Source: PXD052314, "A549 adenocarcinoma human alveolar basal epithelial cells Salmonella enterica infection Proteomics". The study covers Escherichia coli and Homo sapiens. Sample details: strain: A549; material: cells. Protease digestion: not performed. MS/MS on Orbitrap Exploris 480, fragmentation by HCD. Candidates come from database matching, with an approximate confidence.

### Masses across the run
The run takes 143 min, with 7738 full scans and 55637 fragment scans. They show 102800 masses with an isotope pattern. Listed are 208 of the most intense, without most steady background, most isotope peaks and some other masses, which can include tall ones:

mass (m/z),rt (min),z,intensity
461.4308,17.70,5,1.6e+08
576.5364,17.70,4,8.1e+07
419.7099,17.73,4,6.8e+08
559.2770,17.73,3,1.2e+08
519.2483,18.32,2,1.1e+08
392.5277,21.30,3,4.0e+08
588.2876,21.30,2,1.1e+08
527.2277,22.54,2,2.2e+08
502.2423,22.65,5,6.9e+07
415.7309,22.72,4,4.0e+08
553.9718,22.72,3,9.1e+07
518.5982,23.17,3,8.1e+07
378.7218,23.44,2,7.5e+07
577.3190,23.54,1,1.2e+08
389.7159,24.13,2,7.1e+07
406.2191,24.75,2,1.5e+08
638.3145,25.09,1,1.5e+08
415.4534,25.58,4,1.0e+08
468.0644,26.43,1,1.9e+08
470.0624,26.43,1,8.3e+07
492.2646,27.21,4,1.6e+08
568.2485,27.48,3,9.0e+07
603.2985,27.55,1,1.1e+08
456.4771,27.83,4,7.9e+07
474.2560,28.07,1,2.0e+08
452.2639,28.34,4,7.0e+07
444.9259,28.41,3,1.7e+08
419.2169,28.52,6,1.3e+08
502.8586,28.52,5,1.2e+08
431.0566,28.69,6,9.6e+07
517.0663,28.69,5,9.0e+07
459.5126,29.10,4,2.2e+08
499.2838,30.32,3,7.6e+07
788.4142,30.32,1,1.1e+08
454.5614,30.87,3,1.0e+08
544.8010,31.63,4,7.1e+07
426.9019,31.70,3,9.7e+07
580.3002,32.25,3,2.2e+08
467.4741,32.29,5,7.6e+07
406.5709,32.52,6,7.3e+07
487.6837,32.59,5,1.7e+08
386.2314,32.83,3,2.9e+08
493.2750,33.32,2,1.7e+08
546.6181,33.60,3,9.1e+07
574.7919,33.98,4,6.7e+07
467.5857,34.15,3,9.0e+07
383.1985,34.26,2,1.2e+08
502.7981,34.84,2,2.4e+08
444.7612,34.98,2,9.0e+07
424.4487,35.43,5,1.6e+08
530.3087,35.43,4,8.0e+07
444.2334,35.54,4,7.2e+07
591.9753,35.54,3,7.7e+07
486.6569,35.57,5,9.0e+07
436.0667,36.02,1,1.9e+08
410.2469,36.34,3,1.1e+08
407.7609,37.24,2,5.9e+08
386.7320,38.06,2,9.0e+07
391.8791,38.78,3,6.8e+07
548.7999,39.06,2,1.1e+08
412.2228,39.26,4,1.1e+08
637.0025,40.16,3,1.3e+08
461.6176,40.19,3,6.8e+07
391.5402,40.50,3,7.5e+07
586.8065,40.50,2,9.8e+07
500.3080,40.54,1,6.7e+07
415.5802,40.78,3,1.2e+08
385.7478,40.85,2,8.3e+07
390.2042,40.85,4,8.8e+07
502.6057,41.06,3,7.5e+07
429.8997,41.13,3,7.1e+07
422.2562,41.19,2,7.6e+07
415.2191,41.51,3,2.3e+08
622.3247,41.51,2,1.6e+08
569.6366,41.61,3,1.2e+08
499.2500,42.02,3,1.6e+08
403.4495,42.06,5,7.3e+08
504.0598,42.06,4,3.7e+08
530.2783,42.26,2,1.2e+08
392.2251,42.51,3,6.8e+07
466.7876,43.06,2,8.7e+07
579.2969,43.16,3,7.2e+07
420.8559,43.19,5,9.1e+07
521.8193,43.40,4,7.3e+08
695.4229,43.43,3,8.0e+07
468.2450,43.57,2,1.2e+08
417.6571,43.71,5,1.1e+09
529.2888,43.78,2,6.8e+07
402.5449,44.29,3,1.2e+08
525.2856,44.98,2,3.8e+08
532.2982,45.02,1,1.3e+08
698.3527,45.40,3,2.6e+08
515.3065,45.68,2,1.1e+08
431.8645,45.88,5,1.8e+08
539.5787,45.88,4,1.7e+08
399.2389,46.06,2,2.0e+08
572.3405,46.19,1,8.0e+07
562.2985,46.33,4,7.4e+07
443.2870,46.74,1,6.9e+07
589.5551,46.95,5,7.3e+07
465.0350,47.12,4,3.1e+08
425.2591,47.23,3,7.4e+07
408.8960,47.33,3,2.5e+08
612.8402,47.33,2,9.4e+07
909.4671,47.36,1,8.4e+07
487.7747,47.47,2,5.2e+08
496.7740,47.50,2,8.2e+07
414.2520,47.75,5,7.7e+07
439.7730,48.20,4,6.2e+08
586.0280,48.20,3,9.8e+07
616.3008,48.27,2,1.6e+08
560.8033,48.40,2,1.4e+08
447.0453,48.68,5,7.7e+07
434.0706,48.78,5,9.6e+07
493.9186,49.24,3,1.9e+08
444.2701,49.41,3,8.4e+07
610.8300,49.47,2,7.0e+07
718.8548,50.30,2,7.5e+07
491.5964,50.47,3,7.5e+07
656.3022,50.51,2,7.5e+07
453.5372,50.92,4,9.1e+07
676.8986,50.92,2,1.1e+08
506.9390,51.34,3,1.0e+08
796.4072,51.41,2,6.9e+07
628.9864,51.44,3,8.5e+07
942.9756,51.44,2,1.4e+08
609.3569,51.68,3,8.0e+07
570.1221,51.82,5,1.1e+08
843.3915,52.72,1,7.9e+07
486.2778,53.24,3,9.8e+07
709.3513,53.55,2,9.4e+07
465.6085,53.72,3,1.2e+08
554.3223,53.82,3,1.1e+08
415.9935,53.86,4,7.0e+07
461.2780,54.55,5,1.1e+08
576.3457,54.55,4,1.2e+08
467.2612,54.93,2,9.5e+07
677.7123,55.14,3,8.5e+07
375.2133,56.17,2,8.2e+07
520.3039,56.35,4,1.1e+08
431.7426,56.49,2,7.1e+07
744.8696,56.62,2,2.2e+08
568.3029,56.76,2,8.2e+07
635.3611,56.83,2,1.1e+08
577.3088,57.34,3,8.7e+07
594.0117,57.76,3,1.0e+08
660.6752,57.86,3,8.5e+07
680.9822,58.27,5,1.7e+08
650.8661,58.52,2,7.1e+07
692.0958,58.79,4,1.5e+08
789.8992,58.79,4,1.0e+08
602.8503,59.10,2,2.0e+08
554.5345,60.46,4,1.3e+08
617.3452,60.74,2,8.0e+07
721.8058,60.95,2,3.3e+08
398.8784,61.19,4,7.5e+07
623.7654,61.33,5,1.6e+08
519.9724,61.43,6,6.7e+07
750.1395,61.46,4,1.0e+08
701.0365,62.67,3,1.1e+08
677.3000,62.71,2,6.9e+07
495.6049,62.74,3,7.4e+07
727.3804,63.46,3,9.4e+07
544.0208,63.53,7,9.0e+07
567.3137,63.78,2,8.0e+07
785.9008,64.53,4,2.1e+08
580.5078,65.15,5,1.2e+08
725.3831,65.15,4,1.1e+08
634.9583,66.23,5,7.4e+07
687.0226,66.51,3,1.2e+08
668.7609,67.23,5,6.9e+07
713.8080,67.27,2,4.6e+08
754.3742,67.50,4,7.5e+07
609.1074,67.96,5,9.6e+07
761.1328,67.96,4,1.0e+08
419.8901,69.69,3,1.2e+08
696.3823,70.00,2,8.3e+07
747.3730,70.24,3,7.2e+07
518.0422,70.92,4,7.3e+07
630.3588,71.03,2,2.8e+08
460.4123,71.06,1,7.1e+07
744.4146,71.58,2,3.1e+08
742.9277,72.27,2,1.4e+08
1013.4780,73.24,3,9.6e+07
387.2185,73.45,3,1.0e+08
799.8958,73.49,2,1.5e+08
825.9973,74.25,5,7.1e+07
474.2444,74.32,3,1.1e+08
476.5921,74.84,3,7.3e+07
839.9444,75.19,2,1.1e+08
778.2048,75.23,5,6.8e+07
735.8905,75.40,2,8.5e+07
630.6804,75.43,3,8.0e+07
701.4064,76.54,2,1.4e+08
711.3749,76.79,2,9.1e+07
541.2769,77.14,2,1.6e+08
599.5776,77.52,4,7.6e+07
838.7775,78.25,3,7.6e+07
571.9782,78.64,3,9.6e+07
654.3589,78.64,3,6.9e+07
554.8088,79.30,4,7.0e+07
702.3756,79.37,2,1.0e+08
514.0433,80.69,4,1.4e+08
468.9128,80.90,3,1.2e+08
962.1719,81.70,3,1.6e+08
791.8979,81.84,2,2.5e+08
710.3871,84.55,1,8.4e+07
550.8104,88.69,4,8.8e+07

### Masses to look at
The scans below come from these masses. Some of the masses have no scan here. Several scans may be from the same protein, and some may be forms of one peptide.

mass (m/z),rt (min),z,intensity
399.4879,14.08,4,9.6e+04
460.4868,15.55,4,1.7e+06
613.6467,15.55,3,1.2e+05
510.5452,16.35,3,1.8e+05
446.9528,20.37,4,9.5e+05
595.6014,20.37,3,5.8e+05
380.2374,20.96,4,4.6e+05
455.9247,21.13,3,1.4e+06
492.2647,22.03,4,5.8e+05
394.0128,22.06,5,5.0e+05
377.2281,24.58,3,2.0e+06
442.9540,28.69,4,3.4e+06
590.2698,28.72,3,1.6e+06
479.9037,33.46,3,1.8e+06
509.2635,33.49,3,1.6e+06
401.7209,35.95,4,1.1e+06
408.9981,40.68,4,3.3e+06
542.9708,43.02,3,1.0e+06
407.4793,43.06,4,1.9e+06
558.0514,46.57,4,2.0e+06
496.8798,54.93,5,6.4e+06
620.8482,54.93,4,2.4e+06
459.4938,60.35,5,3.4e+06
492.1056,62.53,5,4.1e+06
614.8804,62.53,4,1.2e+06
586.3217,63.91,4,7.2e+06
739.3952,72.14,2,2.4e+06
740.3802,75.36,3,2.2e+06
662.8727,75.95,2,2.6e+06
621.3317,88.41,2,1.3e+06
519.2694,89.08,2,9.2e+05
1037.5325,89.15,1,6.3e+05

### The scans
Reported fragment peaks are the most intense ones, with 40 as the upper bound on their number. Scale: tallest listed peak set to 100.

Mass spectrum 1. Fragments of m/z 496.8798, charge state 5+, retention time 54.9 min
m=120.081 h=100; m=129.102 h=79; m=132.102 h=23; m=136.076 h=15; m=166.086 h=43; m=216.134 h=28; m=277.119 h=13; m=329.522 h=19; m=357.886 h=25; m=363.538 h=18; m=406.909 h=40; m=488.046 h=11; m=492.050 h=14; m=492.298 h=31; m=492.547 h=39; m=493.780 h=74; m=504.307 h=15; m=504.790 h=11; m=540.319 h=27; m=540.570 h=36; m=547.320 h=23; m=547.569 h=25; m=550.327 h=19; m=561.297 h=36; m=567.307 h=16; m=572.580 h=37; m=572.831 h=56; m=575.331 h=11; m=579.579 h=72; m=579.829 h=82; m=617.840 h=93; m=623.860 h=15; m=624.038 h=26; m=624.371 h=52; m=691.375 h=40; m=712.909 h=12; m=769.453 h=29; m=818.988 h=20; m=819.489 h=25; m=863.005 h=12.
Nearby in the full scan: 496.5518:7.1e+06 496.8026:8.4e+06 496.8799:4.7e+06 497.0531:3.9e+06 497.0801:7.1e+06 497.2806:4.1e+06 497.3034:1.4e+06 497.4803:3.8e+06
Peptide: YRPIRKGDIFLVRGGMRAVEF
Assignment confidence: 0.90
Annotation: {"120.081": "immonium F", "136.076": "immonium Y", "166.086": "y1", "277.119": "y2-18", "329.522": "b8^3", "493.780": "b8^2", "550.327": "b9^2", "561.297": "y10^2", "617.840": "y11^2", "623.860": "b10^2", "691.375": "y12^2"}

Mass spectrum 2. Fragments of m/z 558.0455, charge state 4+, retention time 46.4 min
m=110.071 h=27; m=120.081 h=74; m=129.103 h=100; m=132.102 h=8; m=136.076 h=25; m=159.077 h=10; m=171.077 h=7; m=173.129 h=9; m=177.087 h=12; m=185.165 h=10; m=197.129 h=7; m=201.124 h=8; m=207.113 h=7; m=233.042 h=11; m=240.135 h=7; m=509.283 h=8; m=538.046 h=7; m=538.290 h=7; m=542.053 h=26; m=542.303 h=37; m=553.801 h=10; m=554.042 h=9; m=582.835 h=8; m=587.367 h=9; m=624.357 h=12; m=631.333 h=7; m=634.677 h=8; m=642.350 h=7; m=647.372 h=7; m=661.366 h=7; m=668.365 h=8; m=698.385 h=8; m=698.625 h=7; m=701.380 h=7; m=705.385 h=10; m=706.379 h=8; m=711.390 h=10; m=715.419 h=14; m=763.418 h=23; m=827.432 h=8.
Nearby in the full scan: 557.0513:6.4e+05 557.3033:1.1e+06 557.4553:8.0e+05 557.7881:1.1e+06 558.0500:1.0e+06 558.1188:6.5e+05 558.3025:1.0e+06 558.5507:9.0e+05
Peptide: no reliable match

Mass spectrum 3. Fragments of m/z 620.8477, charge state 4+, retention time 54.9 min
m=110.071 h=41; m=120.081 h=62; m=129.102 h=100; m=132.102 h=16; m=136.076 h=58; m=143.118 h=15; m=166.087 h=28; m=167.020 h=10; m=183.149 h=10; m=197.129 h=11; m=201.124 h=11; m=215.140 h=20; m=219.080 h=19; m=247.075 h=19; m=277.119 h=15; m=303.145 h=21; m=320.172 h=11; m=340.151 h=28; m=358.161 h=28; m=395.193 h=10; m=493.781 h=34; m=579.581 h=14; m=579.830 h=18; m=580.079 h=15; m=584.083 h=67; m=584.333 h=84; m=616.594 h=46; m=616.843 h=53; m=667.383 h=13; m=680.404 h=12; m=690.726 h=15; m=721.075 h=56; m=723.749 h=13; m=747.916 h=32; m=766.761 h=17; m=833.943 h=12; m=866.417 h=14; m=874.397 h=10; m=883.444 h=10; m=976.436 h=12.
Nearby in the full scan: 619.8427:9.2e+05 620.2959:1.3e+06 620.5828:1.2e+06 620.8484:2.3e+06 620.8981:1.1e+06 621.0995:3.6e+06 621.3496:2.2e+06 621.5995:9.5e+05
Peptide: YRPIRKGDIFLVRGGMRAVEF
Assignment confidence: 0.90
Annotation: {"120.081": "immonium F", "136.076": "immonium Y", "166.087": "y1", "277.119": "y2-18", "303.145": "b2-17", "320.172": "b2", "493.781": "b8^2", "580.079": "y20^4", "616.594": "precursor-17^4", "616.843": "precursor-17^4 iso1", "680.404": "b11^2", "721.075": "y19^3", "747.916": "y13^2", "833.943": "y15^2", "866.417": "y8"}

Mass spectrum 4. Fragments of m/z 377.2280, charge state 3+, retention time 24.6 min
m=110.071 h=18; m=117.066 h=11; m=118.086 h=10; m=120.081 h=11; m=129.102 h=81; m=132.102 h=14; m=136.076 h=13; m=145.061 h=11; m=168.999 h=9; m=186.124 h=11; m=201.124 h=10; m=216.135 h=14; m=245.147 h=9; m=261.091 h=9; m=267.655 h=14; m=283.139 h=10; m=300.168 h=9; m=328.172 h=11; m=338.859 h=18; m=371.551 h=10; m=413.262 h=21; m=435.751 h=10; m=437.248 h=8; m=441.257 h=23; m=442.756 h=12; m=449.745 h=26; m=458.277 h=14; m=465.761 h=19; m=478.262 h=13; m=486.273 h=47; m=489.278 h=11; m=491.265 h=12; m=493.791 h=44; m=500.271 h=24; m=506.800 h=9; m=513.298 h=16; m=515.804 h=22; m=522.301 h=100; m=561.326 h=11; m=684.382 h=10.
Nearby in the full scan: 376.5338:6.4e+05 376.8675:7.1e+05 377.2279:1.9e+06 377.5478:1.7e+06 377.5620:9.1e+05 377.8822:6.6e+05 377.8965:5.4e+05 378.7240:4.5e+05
Peptide: NRGIKDLSKV
Assignment confidence: 0.90
Annotation: {"118.086": "y1", "328.172": "b3", "371.551": "precursor-17^3", "413.262": "a4", "441.257": "b4", "442.756": "b8^2", "506.800": "b9^2", "561.326": "y5", "684.382": "b6"}

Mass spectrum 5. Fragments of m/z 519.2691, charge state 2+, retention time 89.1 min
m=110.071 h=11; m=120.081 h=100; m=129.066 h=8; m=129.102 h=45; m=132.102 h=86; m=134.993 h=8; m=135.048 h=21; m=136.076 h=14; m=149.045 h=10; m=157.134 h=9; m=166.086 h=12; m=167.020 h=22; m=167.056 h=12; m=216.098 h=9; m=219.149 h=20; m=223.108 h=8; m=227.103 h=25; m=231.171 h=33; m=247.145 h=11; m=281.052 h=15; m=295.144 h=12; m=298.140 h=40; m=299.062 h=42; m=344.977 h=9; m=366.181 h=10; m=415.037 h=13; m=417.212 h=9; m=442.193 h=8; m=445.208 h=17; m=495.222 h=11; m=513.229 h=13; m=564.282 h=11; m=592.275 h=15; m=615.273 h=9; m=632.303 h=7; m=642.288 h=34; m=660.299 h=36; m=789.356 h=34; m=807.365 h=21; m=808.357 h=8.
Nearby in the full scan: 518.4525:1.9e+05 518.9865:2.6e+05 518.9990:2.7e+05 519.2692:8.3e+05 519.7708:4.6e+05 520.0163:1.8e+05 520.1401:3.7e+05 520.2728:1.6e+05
Peptide: AGSPEAFFVL
Assignment confidence: 0.99
Annotation: {"120.081": "immonium F", "129.066": "b2", "132.102": "y1", "216.098": "b3", "219.149": "int. FV-28", "227.103": "int. PE", "231.171": "y2", "247.145": "int. FV", "295.144": "int. FF", "298.140": "int. PEA", "366.181": "int. AFF", "442.193": "b5", "445.208": "int. PEAF", "495.222": "b6-18", "513.229": "b6", "592.275": "int. PEAFF", "632.303": "a7", "642.288": "b7-18", "660.299": "b7", "789.356": "b8-18", "807.365": "b8"}

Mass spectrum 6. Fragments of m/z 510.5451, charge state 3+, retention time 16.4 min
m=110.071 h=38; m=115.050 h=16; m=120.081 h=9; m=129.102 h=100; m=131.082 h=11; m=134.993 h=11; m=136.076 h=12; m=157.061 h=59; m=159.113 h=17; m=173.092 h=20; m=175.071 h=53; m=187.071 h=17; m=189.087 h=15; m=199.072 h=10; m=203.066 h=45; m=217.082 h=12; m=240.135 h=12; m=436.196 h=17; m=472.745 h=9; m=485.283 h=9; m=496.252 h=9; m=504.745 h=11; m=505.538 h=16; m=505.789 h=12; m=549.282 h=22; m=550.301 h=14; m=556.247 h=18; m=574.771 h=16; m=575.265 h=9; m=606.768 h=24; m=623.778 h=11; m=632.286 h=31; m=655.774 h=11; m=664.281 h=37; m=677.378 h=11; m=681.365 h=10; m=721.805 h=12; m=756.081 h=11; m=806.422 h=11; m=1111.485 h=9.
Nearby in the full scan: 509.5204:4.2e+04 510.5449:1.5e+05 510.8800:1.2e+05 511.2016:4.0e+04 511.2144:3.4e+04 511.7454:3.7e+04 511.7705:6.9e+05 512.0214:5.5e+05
Peptide: SDDTCSDEKIRM[+15.9949]N
Assignment confidence: 0.99
Annotation: {"115.050": "y1-18", "175.071": "a2", "203.066": "b2", "436.196": "y3", "472.745": "y8-64^2", "485.283": "y4-64", "504.745": "y8^2", "549.282": "y4", "556.247": "y9^2", "574.771": "y10-64^2", "606.768": "y10^2", "632.286": "y11-64^2", "655.774": "y11-17^2", "664.281": "y11^2", "677.378": "y5", "721.805": "y12^2", "806.422": "y6", "1111.485": "y9"}

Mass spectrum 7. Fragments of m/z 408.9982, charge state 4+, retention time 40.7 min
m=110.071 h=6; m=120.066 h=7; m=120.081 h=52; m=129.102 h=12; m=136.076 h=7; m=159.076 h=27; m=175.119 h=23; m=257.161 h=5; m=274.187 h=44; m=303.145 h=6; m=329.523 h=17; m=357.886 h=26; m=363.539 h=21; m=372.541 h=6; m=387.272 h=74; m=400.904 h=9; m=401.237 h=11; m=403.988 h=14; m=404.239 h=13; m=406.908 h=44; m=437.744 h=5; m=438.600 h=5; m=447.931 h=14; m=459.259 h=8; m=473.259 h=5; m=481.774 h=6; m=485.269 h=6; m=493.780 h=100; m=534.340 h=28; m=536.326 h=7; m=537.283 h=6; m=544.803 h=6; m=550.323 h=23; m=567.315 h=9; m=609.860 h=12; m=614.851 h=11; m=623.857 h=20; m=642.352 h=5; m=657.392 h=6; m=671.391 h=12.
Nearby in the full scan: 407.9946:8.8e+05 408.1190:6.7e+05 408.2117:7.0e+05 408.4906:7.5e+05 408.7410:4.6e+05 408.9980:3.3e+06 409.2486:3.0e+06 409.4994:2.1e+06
Compared with scan 1, this peptide measures about 847.40 Da lighter. The peaks in common include that scan's b8^2, b8^3, b9^2 and b10^2.
Peptide: YRPIRKGDIFLVR
Assignment confidence: 0.99
Annotation: {"120.081": "immonium F", "136.076": "immonium Y", "175.119": "y1", "257.161": "y2-17", "274.187": "y2", "303.145": "b2-17", "329.523": "b8^3", "387.272": "y3", "401.237": "y7-18^2", "485.269": "b8-17^2", "493.780": "b8^2", "534.340": "y4", "550.323": "b9^2", "614.851": "b10-18^2", "623.857": "b10^2", "671.391": "b11-18^2"}

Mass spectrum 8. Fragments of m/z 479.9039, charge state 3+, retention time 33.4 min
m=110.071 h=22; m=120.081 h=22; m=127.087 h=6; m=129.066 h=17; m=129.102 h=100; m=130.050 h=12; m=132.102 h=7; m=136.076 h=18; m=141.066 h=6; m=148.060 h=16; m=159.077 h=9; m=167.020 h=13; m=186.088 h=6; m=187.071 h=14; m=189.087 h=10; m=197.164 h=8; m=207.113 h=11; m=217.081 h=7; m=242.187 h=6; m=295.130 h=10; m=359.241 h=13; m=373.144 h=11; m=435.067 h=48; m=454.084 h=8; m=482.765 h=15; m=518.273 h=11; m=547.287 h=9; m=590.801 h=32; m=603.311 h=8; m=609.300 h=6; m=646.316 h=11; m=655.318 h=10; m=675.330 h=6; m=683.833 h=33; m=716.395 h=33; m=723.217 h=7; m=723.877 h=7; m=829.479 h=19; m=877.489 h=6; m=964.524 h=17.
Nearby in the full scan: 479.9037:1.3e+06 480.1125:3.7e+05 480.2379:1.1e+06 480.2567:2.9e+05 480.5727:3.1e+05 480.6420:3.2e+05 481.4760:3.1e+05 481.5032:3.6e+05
Peptide: AGESESNLRKAFE
Assignment confidence: 0.99
Annotation: {"120.081": "immonium F", "129.066": "b2", "130.050": "y1-18", "148.060": "y1", "295.130": "y2", "482.765": "y8^2", "547.287": "y9^2", "590.801": "y10^2", "646.316": "y11-18^2", "655.318": "y11^2", "683.833": "y12^2", "877.489": "y7", "964.524": "y8"}

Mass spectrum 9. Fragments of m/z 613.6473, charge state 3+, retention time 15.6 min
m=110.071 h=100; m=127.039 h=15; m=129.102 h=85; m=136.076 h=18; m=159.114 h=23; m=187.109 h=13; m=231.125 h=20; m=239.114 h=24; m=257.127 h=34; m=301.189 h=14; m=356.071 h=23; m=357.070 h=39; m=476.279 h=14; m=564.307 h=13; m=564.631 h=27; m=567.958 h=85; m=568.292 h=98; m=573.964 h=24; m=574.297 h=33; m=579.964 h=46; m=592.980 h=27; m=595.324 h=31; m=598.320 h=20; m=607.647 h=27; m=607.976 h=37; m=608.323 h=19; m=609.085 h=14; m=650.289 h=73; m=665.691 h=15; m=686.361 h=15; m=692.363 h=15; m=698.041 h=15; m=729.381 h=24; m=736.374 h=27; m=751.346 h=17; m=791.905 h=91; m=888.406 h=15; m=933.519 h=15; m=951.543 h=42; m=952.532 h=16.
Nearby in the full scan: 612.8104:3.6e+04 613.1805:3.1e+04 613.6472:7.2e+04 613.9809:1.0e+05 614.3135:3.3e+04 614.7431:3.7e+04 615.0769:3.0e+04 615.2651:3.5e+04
Peptide: SRYQDTHPERLAKHT
Assignment confidence: 0.90
Annotation: {"110.071": "immonium H", "136.076": "immonium Y", "239.114": "y2-18", "257.127": "y2", "476.279": "y8^2", "595.324": "y10^2", "607.647": "precursor-18^3", "607.976": "precursor-17^3", "650.289": "b5", "751.346": "b6", "791.905": "b13^2", "888.406": "b7", "933.519": "y8-18", "951.543": "y8"}

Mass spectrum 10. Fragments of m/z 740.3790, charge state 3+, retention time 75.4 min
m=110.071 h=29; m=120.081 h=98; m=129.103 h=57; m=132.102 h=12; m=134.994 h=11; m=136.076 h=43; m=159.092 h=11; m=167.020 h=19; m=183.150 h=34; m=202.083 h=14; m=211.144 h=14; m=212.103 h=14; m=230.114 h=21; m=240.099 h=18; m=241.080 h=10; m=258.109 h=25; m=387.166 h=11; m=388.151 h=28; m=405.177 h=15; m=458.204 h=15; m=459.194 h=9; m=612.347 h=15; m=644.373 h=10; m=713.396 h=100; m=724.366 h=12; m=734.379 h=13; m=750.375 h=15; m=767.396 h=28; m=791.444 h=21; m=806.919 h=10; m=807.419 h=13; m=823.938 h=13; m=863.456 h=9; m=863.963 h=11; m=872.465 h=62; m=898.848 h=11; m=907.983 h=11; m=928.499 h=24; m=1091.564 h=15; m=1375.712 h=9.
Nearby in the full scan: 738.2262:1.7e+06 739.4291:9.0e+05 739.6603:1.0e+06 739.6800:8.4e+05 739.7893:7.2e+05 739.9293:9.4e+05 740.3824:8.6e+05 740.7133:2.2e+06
Peptide: QEFAPLGTGGGLYHFRDQIL
Assignment confidence: 0.99
Annotation: {"110.071": "immonium H", "120.081": "immonium F", "132.102": "y1", "136.076": "immonium Y", "183.150": "int. PL-28", "211.144": "int. PL", "230.114": "a2", "240.099": "b2-18", "241.080": "b2-17", "258.109": "b2", "387.166": "b3-18", "388.151": "b3-17", "405.177": "b3", "458.204": "b4-18", "644.373": "y5", "734.379": "precursor-18^3", "767.396": "y14^2", "791.444": "y6", "823.938": "y15^2", "863.456": "y16-18^2", "863.963": "y16-18^2 iso1", "872.465": "y16^2", "907.983": "y17^2", "928.499": "y7", "1091.564": "y8", "1375.712": "y12"}

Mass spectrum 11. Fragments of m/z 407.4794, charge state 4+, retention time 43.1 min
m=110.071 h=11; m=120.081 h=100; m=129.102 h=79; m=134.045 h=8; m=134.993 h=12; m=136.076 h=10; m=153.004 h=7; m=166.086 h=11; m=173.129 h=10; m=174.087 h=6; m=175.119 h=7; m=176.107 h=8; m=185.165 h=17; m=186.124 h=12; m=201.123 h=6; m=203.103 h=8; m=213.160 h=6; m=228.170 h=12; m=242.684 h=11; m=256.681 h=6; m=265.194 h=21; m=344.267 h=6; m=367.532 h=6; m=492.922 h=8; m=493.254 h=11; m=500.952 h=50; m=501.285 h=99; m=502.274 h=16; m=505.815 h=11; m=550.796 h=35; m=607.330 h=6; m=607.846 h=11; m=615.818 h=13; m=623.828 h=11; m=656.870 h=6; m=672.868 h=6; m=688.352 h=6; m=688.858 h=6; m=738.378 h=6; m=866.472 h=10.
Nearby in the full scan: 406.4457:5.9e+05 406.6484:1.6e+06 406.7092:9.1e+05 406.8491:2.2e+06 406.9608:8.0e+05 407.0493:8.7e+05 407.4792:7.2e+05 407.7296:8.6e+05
Peptide: NSIVLPHKELSRSF
Assignment confidence: 0.99
Annotation: {"110.071": "immonium H", "120.081": "immonium F", "166.086": "y1", "174.087": "a2", "367.532": "y9^3", "502.274": "y8^2", "550.796": "y9^2", "656.870": "y11^2", "738.378": "y6", "866.472": "y7"}

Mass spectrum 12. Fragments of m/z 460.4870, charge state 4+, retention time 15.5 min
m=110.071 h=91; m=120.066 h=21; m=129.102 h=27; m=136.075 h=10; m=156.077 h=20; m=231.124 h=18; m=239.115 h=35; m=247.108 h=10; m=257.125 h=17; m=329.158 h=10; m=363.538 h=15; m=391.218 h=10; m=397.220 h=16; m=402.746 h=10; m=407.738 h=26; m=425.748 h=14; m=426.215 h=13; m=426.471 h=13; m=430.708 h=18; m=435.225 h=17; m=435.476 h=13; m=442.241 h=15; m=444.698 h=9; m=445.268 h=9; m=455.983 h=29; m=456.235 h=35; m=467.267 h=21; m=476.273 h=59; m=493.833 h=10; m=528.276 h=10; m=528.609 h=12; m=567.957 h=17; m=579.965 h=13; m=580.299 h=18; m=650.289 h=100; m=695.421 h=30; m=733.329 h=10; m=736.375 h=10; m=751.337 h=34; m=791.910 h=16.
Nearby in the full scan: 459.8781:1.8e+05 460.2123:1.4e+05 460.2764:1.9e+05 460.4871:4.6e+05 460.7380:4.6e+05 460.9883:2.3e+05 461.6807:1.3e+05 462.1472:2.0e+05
The same neutral mass as scan 9, in a different charge state and at about the same time. The peaks in common include scan 9's b5, b6, b13^2, y2 and y8^2.
Peptide: SRYQDTHPERLAKHT
Assignment confidence: 0.90
Annotation: {"110.071": "immonium H", "120.066": "y1", "136.075": "immonium Y", "239.115": "y2-18", "257.125": "y2", "329.158": "b8^3", "363.538": "y9^3", "397.220": "y10^3", "444.698": "b7^2", "455.983": "precursor-18^4", "456.235": "precursor-17^4", "467.267": "y8-18^2", "476.273": "y8^2", "528.276": "b13^3", "528.609": "b13^3 iso1", "650.289": "b5", "695.421": "int. PERLAK", "733.329": "b6-18", "751.337": "b6", "791.910": "b13^2"}

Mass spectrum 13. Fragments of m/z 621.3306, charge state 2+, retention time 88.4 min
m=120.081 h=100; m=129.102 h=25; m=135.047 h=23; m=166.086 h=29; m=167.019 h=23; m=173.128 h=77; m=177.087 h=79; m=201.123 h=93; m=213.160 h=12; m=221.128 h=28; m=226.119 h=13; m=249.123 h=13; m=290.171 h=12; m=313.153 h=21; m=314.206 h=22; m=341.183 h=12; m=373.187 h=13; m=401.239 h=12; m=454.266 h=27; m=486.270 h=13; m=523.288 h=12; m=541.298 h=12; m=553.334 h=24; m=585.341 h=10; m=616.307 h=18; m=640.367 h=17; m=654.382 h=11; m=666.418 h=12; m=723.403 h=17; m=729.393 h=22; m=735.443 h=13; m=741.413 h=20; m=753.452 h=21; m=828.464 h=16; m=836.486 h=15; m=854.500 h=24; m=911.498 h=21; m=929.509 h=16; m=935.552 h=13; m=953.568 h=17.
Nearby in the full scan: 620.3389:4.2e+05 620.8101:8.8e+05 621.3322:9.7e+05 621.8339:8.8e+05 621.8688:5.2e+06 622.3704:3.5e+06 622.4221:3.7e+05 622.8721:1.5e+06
Peptide: KDPQFLVTFF
Assignment confidence: 0.99
Annotation: {"120.081": "immonium F", "166.086": "y1", "226.119": "b2-18", "313.153": "y2", "314.206": "int. LVT", "341.183": "b3", "373.187": "int. PQF", "486.270": "int. PQFL", "585.341": "int. PQFLV", "616.307": "b5", "729.393": "b6", "828.464": "b7", "911.498": "b8-18", "929.509": "b8"}

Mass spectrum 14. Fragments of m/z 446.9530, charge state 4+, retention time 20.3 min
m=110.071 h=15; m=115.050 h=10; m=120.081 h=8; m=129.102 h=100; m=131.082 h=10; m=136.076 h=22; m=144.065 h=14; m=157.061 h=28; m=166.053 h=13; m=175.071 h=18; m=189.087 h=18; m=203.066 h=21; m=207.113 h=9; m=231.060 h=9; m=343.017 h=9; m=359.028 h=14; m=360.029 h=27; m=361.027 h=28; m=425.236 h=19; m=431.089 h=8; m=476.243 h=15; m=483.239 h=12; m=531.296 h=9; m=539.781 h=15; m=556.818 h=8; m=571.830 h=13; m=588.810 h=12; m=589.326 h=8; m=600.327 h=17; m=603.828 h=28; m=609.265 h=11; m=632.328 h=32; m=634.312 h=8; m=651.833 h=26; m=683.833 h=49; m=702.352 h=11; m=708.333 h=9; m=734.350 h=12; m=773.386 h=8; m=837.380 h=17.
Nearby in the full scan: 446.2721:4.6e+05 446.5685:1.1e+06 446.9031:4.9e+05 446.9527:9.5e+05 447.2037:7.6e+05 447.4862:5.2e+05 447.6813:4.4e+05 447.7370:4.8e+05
Compared with scan 6, this peptide measures about 255.17 Da heavier. Shared peaks include scan 6's b2. Shifted by that mass, divided by the ion's charge: that scan's y8^2 to 632.328 (y10^2 here), y9^2 to 683.833 (y11^2 here), y10^2 to 734.350 (y12^2 here).
Peptide: SDDTCSDEKIRM[+15.9949]NRV
Assignment confidence: 0.90
Annotation: {"175.071": "a2", "203.066": "b2", "531.296": "y8^2", "588.810": "y9^2", "600.327": "y10-64^2", "632.328": "y10^2", "651.833": "y11-64^2", "683.833": "y11^2", "702.352": "y12-64^2", "734.350": "y12^2"}

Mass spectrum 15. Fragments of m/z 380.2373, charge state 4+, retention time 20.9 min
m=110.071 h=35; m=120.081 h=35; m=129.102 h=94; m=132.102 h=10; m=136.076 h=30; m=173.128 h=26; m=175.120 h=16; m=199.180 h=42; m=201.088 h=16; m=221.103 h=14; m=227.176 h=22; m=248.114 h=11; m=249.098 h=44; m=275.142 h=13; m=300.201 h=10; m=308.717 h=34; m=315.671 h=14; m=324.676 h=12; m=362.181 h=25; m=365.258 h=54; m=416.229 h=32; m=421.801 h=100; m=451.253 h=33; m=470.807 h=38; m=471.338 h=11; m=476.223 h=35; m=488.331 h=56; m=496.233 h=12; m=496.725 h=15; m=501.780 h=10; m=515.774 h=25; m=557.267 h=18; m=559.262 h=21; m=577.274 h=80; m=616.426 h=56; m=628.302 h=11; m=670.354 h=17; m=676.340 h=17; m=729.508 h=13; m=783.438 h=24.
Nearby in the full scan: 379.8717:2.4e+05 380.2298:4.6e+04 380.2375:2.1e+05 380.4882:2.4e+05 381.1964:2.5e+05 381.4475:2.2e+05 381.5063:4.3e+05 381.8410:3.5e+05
Peptide: FRGDTVLLKGKKR
Assignment confidence: 0.99
Annotation: {"120.081": "immonium F", "175.120": "y1", "199.180": "int. LL-28", "227.176": "int. LL", "300.201": "y5-17^2", "308.717": "y5^2", "365.258": "y6^2", "421.801": "y7^2", "471.338": "y8^2", "476.223": "b4", "488.331": "y4", "559.262": "b5-18", "577.274": "b5", "616.426": "y5", "676.340": "b6", "729.508": "y6"}

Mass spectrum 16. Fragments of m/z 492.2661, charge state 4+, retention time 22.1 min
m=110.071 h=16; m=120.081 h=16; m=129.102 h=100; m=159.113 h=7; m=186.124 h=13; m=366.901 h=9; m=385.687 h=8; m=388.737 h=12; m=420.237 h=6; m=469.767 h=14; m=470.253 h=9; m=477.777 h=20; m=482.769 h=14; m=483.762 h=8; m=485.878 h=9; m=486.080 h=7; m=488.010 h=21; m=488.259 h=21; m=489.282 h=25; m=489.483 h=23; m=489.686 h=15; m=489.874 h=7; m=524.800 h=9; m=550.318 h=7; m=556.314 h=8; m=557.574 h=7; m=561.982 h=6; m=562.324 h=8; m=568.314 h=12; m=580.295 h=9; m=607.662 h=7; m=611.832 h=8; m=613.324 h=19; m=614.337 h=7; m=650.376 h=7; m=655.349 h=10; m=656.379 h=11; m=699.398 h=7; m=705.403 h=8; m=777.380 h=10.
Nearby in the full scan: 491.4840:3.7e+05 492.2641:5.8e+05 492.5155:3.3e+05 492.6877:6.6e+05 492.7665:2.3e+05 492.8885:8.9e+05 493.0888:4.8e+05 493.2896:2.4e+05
Peptide: KVGKEDSSSAEFLEKRR
Assignment confidence: 0.99
Annotation: {"120.081": "immonium F", "488.010": "precursor-17^4", "488.259": "precursor-17^4 iso1", "489.282": "y7^2", "524.800": "y8^2", "568.314": "y9^2", "580.295": "y15^3", "611.832": "y10^2", "613.324": "y16^3", "655.349": "y11^2", "777.380": "y13^2"}

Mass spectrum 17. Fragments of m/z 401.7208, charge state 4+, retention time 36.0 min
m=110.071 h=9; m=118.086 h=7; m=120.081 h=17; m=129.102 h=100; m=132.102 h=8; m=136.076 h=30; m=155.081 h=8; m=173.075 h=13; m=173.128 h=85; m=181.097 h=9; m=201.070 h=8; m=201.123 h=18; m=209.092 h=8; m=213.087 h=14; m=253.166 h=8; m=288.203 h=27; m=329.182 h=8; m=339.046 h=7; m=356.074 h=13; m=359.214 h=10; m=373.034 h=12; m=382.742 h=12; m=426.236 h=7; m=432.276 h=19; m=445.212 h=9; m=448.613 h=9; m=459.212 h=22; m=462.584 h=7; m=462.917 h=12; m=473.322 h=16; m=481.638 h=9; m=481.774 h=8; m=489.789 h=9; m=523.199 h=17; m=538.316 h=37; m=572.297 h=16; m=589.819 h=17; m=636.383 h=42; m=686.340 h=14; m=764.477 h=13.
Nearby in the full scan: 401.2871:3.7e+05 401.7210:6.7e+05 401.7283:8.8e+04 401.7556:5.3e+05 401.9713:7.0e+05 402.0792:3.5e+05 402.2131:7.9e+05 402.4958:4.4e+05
Peptide: SIQPCPDVKYGKRI
Assignment confidence: 0.99
Annotation: {"132.102": "y1", "136.076": "immonium Y", "173.075": "int. PC-28", "173.128": "a2", "201.070": "int. PC", "201.123": "b2", "213.087": "int. PD", "288.203": "y2", "329.182": "b3", "359.214": "y9^3", "382.742": "y6^2", "426.236": "b4", "432.276": "y7^2", "473.322": "y4", "489.789": "y8^2", "538.316": "y9^2", "589.819": "y10^2", "636.383": "y5", "764.477": "y6"}

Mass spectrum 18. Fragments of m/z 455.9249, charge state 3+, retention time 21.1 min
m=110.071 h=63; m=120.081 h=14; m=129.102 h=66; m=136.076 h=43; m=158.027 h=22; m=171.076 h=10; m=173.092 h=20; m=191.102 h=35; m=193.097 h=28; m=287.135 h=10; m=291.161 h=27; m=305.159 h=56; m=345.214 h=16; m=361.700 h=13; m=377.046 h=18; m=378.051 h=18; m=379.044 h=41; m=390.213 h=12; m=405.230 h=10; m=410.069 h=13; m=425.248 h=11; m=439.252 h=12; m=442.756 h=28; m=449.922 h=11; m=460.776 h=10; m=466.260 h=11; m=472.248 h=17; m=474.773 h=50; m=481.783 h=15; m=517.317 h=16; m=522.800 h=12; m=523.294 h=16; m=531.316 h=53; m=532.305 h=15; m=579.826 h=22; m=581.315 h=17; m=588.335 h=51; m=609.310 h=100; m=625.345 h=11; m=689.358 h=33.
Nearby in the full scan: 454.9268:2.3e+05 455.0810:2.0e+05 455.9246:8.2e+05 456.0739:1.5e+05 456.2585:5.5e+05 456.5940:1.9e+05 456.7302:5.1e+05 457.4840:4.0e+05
Peptide: VNHRKELALNTA
Assignment confidence: 0.90
Annotation: {"110.071": "immonium H", "173.092": "y2-18", "191.102": "y2", "287.135": "y3-18", "439.252": "b7^2", "449.922": "precursor-18^3", "466.260": "b8-17^2", "474.773": "b8^2", "522.800": "b9-17^2", "531.316": "b9^2", "579.826": "b10-17^2", "588.335": "b10^2"}

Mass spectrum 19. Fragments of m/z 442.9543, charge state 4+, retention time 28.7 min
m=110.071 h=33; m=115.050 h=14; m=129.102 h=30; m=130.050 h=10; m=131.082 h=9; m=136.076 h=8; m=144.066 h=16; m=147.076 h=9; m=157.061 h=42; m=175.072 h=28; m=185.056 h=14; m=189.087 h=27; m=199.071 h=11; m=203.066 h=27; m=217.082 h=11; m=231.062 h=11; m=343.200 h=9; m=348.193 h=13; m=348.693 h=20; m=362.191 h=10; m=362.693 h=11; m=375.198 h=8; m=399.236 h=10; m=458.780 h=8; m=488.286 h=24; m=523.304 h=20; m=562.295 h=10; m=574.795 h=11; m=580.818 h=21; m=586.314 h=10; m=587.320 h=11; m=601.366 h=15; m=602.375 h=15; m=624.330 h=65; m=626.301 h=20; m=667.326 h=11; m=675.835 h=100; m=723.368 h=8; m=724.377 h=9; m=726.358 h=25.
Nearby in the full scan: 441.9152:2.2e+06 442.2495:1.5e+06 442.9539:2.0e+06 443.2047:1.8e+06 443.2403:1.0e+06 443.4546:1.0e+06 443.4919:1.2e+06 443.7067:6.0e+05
Against scan 14, this peptide measures about 15.99 Da lighter. Shared peaks include scan 14's b2. Moved by the same mass, divided by the ion's charge: that scan's y8^2 to 523.304, y9^2 to 580.818, y10^2 to 624.330, y11^2 to 675.835, y12^2 to 726.358.
Peptide: SDDTCSDEKIRMNRV
Assignment confidence: 0.99
Annotation: {"175.072": "a2", "185.056": "b2-18", "189.087": "int. DT-28", "199.071": "int. DT-18", "203.066": "b2", "217.082": "int. DT", "231.062": "int. DD", "458.780": "y7^2", "523.304": "y8^2", "580.818": "y9^2", "624.330": "y10^2", "667.326": "y11-17^2", "675.835": "y11^2", "726.358": "y12^2"}

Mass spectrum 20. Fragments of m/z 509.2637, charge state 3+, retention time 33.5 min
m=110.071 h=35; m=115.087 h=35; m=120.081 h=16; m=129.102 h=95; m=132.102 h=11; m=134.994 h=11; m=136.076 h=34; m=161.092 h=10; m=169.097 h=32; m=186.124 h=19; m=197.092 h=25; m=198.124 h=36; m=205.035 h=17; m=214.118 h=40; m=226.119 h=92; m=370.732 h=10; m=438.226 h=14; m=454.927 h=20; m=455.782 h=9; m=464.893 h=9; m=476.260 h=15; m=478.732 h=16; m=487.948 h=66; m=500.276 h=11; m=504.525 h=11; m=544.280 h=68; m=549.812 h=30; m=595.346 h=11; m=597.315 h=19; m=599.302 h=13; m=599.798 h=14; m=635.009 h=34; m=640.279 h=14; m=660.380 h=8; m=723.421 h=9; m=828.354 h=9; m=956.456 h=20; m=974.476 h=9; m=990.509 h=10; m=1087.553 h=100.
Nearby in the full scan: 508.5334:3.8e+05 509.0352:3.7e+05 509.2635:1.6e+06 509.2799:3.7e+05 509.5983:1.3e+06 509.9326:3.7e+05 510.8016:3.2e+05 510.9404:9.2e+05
Peptide: VNPQPSNGHFSTKI
Assignment confidence: 0.90
Annotation: {"110.071": "immonium H", "120.081": "immonium F", "132.102": "y1", "186.124": "a2", "197.092": "b2-17", "214.118": "b2", "438.226": "y12^3", "544.280": "y10^2", "595.346": "y5", "599.302": "y11-18^2", "599.798": "y11-17^2", "990.509": "y9", "1087.553": "y10"}

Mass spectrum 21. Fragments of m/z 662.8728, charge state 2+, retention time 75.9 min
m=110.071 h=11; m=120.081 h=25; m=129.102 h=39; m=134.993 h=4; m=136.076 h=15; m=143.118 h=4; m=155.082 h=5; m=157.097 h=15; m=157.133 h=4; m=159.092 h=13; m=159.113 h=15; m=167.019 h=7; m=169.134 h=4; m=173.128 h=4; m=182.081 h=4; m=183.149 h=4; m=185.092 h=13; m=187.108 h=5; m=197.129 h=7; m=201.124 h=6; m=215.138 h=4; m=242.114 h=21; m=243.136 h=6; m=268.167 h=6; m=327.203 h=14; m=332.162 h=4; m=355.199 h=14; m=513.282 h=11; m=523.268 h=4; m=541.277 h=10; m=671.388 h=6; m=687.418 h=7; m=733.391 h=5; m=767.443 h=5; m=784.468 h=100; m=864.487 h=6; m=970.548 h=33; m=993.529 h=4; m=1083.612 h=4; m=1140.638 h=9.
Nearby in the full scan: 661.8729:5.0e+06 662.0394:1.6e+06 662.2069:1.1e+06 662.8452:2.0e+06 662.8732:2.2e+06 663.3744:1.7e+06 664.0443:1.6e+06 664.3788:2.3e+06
Peptide: SPGLWPGAGTIRL
Assignment confidence: 0.90
Annotation: {"155.082": "int. PG", "157.097": "a2", "159.092": "immonium W", "185.092": "b2", "197.129": "int. TI-18", "215.138": "int. TI", "242.114": "b3", "268.167": "int. PGL", "327.203": "a4", "355.199": "b4", "513.282": "a5", "523.268": "b5-18", "541.277": "b5", "687.418": "y7", "767.443": "y8-17", "784.468": "y8", "970.548": "y9"}

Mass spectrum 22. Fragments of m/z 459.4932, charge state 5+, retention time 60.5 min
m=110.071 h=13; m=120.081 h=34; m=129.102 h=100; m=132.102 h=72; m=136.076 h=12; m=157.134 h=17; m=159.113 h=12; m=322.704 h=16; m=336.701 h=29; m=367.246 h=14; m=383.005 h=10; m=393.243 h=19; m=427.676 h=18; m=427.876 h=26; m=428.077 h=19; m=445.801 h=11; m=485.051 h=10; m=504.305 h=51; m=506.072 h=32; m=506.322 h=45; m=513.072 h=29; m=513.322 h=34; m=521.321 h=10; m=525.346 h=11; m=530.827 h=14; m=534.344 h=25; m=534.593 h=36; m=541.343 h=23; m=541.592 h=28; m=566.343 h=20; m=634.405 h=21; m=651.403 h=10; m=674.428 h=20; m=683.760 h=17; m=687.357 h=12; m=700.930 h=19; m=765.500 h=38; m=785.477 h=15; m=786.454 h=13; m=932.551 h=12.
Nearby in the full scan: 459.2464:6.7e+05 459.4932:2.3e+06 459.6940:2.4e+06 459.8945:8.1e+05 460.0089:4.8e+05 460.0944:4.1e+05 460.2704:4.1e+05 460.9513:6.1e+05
Peptide: PLRHPALFKAIGVKPPRGILL
Assignment confidence: 0.99
Annotation: {"110.071": "immonium H", "120.081": "immonium F", "132.102": "y1", "336.701": "b6^2", "367.246": "b3", "393.243": "b7^2", "504.305": "b4", "521.321": "int. PPRGI", "525.346": "y10^2", "530.827": "b9^2", "566.343": "b10^2", "634.405": "int. PPRGIL", "683.760": "b19^3", "700.930": "b13^2", "765.500": "y7", "785.477": "b7", "932.551": "b8"}

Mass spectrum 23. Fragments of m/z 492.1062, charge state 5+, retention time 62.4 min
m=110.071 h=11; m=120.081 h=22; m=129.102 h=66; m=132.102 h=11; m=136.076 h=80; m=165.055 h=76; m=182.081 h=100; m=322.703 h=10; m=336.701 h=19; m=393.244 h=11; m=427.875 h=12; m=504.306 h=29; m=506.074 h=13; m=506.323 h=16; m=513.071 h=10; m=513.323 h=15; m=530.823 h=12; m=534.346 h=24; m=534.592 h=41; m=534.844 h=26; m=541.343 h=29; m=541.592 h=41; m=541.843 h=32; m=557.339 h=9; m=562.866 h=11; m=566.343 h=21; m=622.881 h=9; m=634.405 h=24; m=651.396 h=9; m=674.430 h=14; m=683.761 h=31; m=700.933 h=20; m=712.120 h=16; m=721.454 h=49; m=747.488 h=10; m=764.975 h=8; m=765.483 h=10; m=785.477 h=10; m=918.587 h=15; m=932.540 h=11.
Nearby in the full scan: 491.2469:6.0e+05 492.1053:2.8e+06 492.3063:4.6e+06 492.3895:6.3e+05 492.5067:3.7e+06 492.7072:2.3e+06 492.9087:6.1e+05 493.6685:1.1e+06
Relative to scan 22, this peptide measures about 163.07 Da heavier. Shared peaks include that scan's b6^2, b7, b7^2, b8, b9^2, b10^2, b13^2 and b19^3.
Peptide: PLRHPALFKAIGVKPPRGILLY
Assignment confidence: 0.99
Annotation: {"110.071": "immonium H", "120.081": "immonium F", "136.076": "immonium Y", "182.081": "y1", "336.701": "b6^2", "393.244": "b7^2", "504.306": "b4", "530.823": "b9^2", "557.339": "b10-18^2", "566.343": "b10^2", "622.881": "b11^2", "634.405": "int. PPRGIL", "651.396": "b12^2", "683.761": "b19^3", "700.933": "b13^2", "721.454": "b20^3", "764.975": "b14^2", "765.483": "b14^2 iso1", "785.477": "b7", "932.540": "b8"}

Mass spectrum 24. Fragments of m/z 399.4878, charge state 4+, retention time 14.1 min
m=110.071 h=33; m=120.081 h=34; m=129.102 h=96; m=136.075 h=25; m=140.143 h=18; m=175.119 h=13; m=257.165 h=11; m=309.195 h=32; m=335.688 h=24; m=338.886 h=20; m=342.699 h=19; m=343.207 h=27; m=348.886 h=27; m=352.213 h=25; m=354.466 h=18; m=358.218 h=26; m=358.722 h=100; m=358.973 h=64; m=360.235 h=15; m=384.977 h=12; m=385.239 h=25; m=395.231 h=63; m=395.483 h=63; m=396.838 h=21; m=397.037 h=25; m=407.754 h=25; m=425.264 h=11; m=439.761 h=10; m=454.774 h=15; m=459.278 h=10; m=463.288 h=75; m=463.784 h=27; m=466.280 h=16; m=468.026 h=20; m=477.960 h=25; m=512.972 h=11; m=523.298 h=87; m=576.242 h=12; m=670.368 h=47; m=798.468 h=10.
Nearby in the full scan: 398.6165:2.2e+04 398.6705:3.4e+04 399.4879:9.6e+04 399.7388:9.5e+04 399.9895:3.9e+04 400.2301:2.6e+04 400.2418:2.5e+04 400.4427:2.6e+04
Peptide: RERNKIKFGKRY
Assignment confidence: 0.99
Annotation: {"120.081": "immonium F", "136.075": "immonium Y", "309.195": "b7^3", "335.688": "y5^2", "342.699": "b5^2", "358.218": "b8^3", "395.231": "precursor-17^4", "395.483": "precursor-17^4 iso1", "454.774": "b7-17^2", "463.288": "b7^2", "466.280": "y3", "523.298": "y4", "670.368": "y5", "798.468": "y6"}

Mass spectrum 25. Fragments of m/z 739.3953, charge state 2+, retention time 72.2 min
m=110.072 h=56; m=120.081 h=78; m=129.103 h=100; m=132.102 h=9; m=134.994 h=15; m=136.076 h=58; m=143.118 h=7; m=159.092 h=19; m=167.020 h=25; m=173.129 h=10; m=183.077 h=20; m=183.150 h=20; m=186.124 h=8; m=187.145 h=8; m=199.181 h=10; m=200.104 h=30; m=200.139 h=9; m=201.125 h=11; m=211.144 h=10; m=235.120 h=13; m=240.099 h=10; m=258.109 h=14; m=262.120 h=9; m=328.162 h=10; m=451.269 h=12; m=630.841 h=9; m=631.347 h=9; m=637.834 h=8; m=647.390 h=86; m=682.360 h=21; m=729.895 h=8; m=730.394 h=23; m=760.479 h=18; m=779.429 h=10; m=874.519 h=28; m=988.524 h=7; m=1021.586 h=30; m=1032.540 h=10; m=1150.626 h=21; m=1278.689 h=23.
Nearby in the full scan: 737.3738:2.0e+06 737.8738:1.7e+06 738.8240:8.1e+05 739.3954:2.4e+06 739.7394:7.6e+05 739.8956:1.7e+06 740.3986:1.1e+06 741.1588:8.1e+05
Peptide: AQQEFNLPVRYL
Assignment confidence: 0.99
Annotation: {"120.081": "immonium F", "132.102": "y1", "136.076": "immonium Y", "183.077": "b2-17", "183.150": "int. LP-28", "200.104": "b2", "211.144": "int. LP", "240.099": "int. QE-18", "258.109": "int. QE", "262.120": "int. FN", "328.162": "b3", "451.269": "y3", "630.841": "y10-18^2", "631.347": "y10-18^2 iso1", "647.390": "y5", "730.394": "precursor-18^2", "760.479": "y6", "874.519": "y7", "1021.586": "y8", "1150.626": "y9", "1278.689": "y10"}

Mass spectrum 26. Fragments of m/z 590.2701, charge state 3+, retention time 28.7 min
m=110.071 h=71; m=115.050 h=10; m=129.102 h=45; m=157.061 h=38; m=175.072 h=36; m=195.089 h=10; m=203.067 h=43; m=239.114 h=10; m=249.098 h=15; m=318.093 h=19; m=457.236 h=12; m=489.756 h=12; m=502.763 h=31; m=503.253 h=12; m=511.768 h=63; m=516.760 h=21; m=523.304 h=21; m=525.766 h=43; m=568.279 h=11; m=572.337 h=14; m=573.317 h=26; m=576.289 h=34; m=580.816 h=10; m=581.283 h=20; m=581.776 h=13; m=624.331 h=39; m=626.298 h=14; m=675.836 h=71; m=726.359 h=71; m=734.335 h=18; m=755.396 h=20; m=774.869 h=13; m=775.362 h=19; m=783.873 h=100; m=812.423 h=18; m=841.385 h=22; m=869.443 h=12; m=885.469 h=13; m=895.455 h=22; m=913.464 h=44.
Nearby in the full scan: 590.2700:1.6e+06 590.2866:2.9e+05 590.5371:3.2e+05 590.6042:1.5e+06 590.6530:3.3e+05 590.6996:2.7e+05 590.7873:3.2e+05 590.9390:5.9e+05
Same neutral mass as scan 19, at another charge and at about the same time. Recurring here: that scan's b2, y8^2, y9^2, y10^2, y11^2 and y12^2.
Peptide: SDDTCSDEKIRMNRV
Assignment confidence: 0.99
Annotation: {"175.072": "a2", "203.067": "b2", "318.093": "b3", "523.304": "y8^2", "580.816": "y9^2", "624.331": "y10^2", "675.836": "y11^2", "726.359": "y12^2", "774.869": "y13-18^2", "775.362": "y13-17^2", "783.873": "y13^2", "841.385": "y14^2"}

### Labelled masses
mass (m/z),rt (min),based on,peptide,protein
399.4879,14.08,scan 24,RERNKIKFGKRY,LARS1
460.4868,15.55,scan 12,SRYQDTHPERLAKHT,GMPPA
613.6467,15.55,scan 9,SRYQDTHPERLAKHT,GMPPA
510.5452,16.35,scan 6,SDDTCSDEKIRM[+15.9949]N,VCP
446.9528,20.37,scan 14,SDDTCSDEKIRM[+15.9949]NRV,VCP
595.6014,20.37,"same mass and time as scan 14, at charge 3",SDDTCSDEKIRM[+15.9949]NRV,VCP
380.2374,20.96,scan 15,FRGDTVLLKGKKR,VCP
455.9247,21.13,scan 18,VNHRKELALNTA,SNX1
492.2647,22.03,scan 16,KVGKEDSSSAEFLEKRR,SNX1
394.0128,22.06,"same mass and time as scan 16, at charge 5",KVGKEDSSSAEFLEKRR,SNX1
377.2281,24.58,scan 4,NRGIKDLSKV,LARS1
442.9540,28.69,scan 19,SDDTCSDEKIRMNRV,VCP
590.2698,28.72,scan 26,SDDTCSDEKIRMNRV,VCP
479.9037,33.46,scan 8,AGESESNLRKAFE,VCP
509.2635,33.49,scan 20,VNPQPSNGHFSTKI,LARS1
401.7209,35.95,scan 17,SIQPCPDVKYGKRI,VCP
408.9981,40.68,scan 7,YRPIRKGDIFLVR,VCP
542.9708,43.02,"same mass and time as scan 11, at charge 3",NSIVLPHKELSRSF,GMPPA
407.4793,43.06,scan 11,NSIVLPHKELSRSF,GMPPA
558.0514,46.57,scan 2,not assigned,-
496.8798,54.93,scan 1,YRPIRKGDIFLVRGGMRAVEF,VCP
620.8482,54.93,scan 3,YRPIRKGDIFLVRGGMRAVEF,VCP
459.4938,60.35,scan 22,PLRHPALFKAIGVKPPRGILL,VCP
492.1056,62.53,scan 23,PLRHPALFKAIGVKPPRGILLY,VCP
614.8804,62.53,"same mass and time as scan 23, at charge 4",PLRHPALFKAIGVKPPRGILLY,VCP
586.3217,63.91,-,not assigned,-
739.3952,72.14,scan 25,AQQEFNLPVRYL,GMPPA
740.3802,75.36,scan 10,QEFAPLGTGGGLYHFRDQIL,GMPPA
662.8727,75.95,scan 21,SPGLWPGAGTIRL,GMPPA
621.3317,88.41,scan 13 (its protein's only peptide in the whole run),KDPQFLVTFF,C8orf82 (rests on one peptide)
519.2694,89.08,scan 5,AGSPEAFFVL,GMPPA
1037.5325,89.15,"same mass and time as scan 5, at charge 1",AGSPEAFFVL,GMPPA

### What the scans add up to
- Scans 1, 3, 6, 7, 8, 14, 15, 17, 19, 22, 23 and 26: 9 peptides of Transitional endoplasmic reticulum ATPase (VCP, P55072). These scans cover residues 52-64, 73-87, 101-114, 143-163, 223-244 and 279-291 of its 806 residues.
- Scans 4, 20 and 24: 3 peptides of Leucine--tRNA ligase, cytoplasmic (LARS1, Q9P2J5). These scans cover residues 226-237, 1072-1085 and 1104-1113 of its 1176 residues.
- Scans 5, 9, 10, 11, 12, 21 and 25: 6 peptides of Mannose-1-phosphate guanylyltransferase regulatory subunit alpha (GMPPA, Q96IJ6). These scans cover residues 72-113, 210-222, 263-277 and 401-414 of its 420 residues.
- Scans 16 and 18: 2 peptides of Sorting nexin-1 (SNX1, Q13596). These scans cover residues 223-239 and 334-345 of its 522 residues.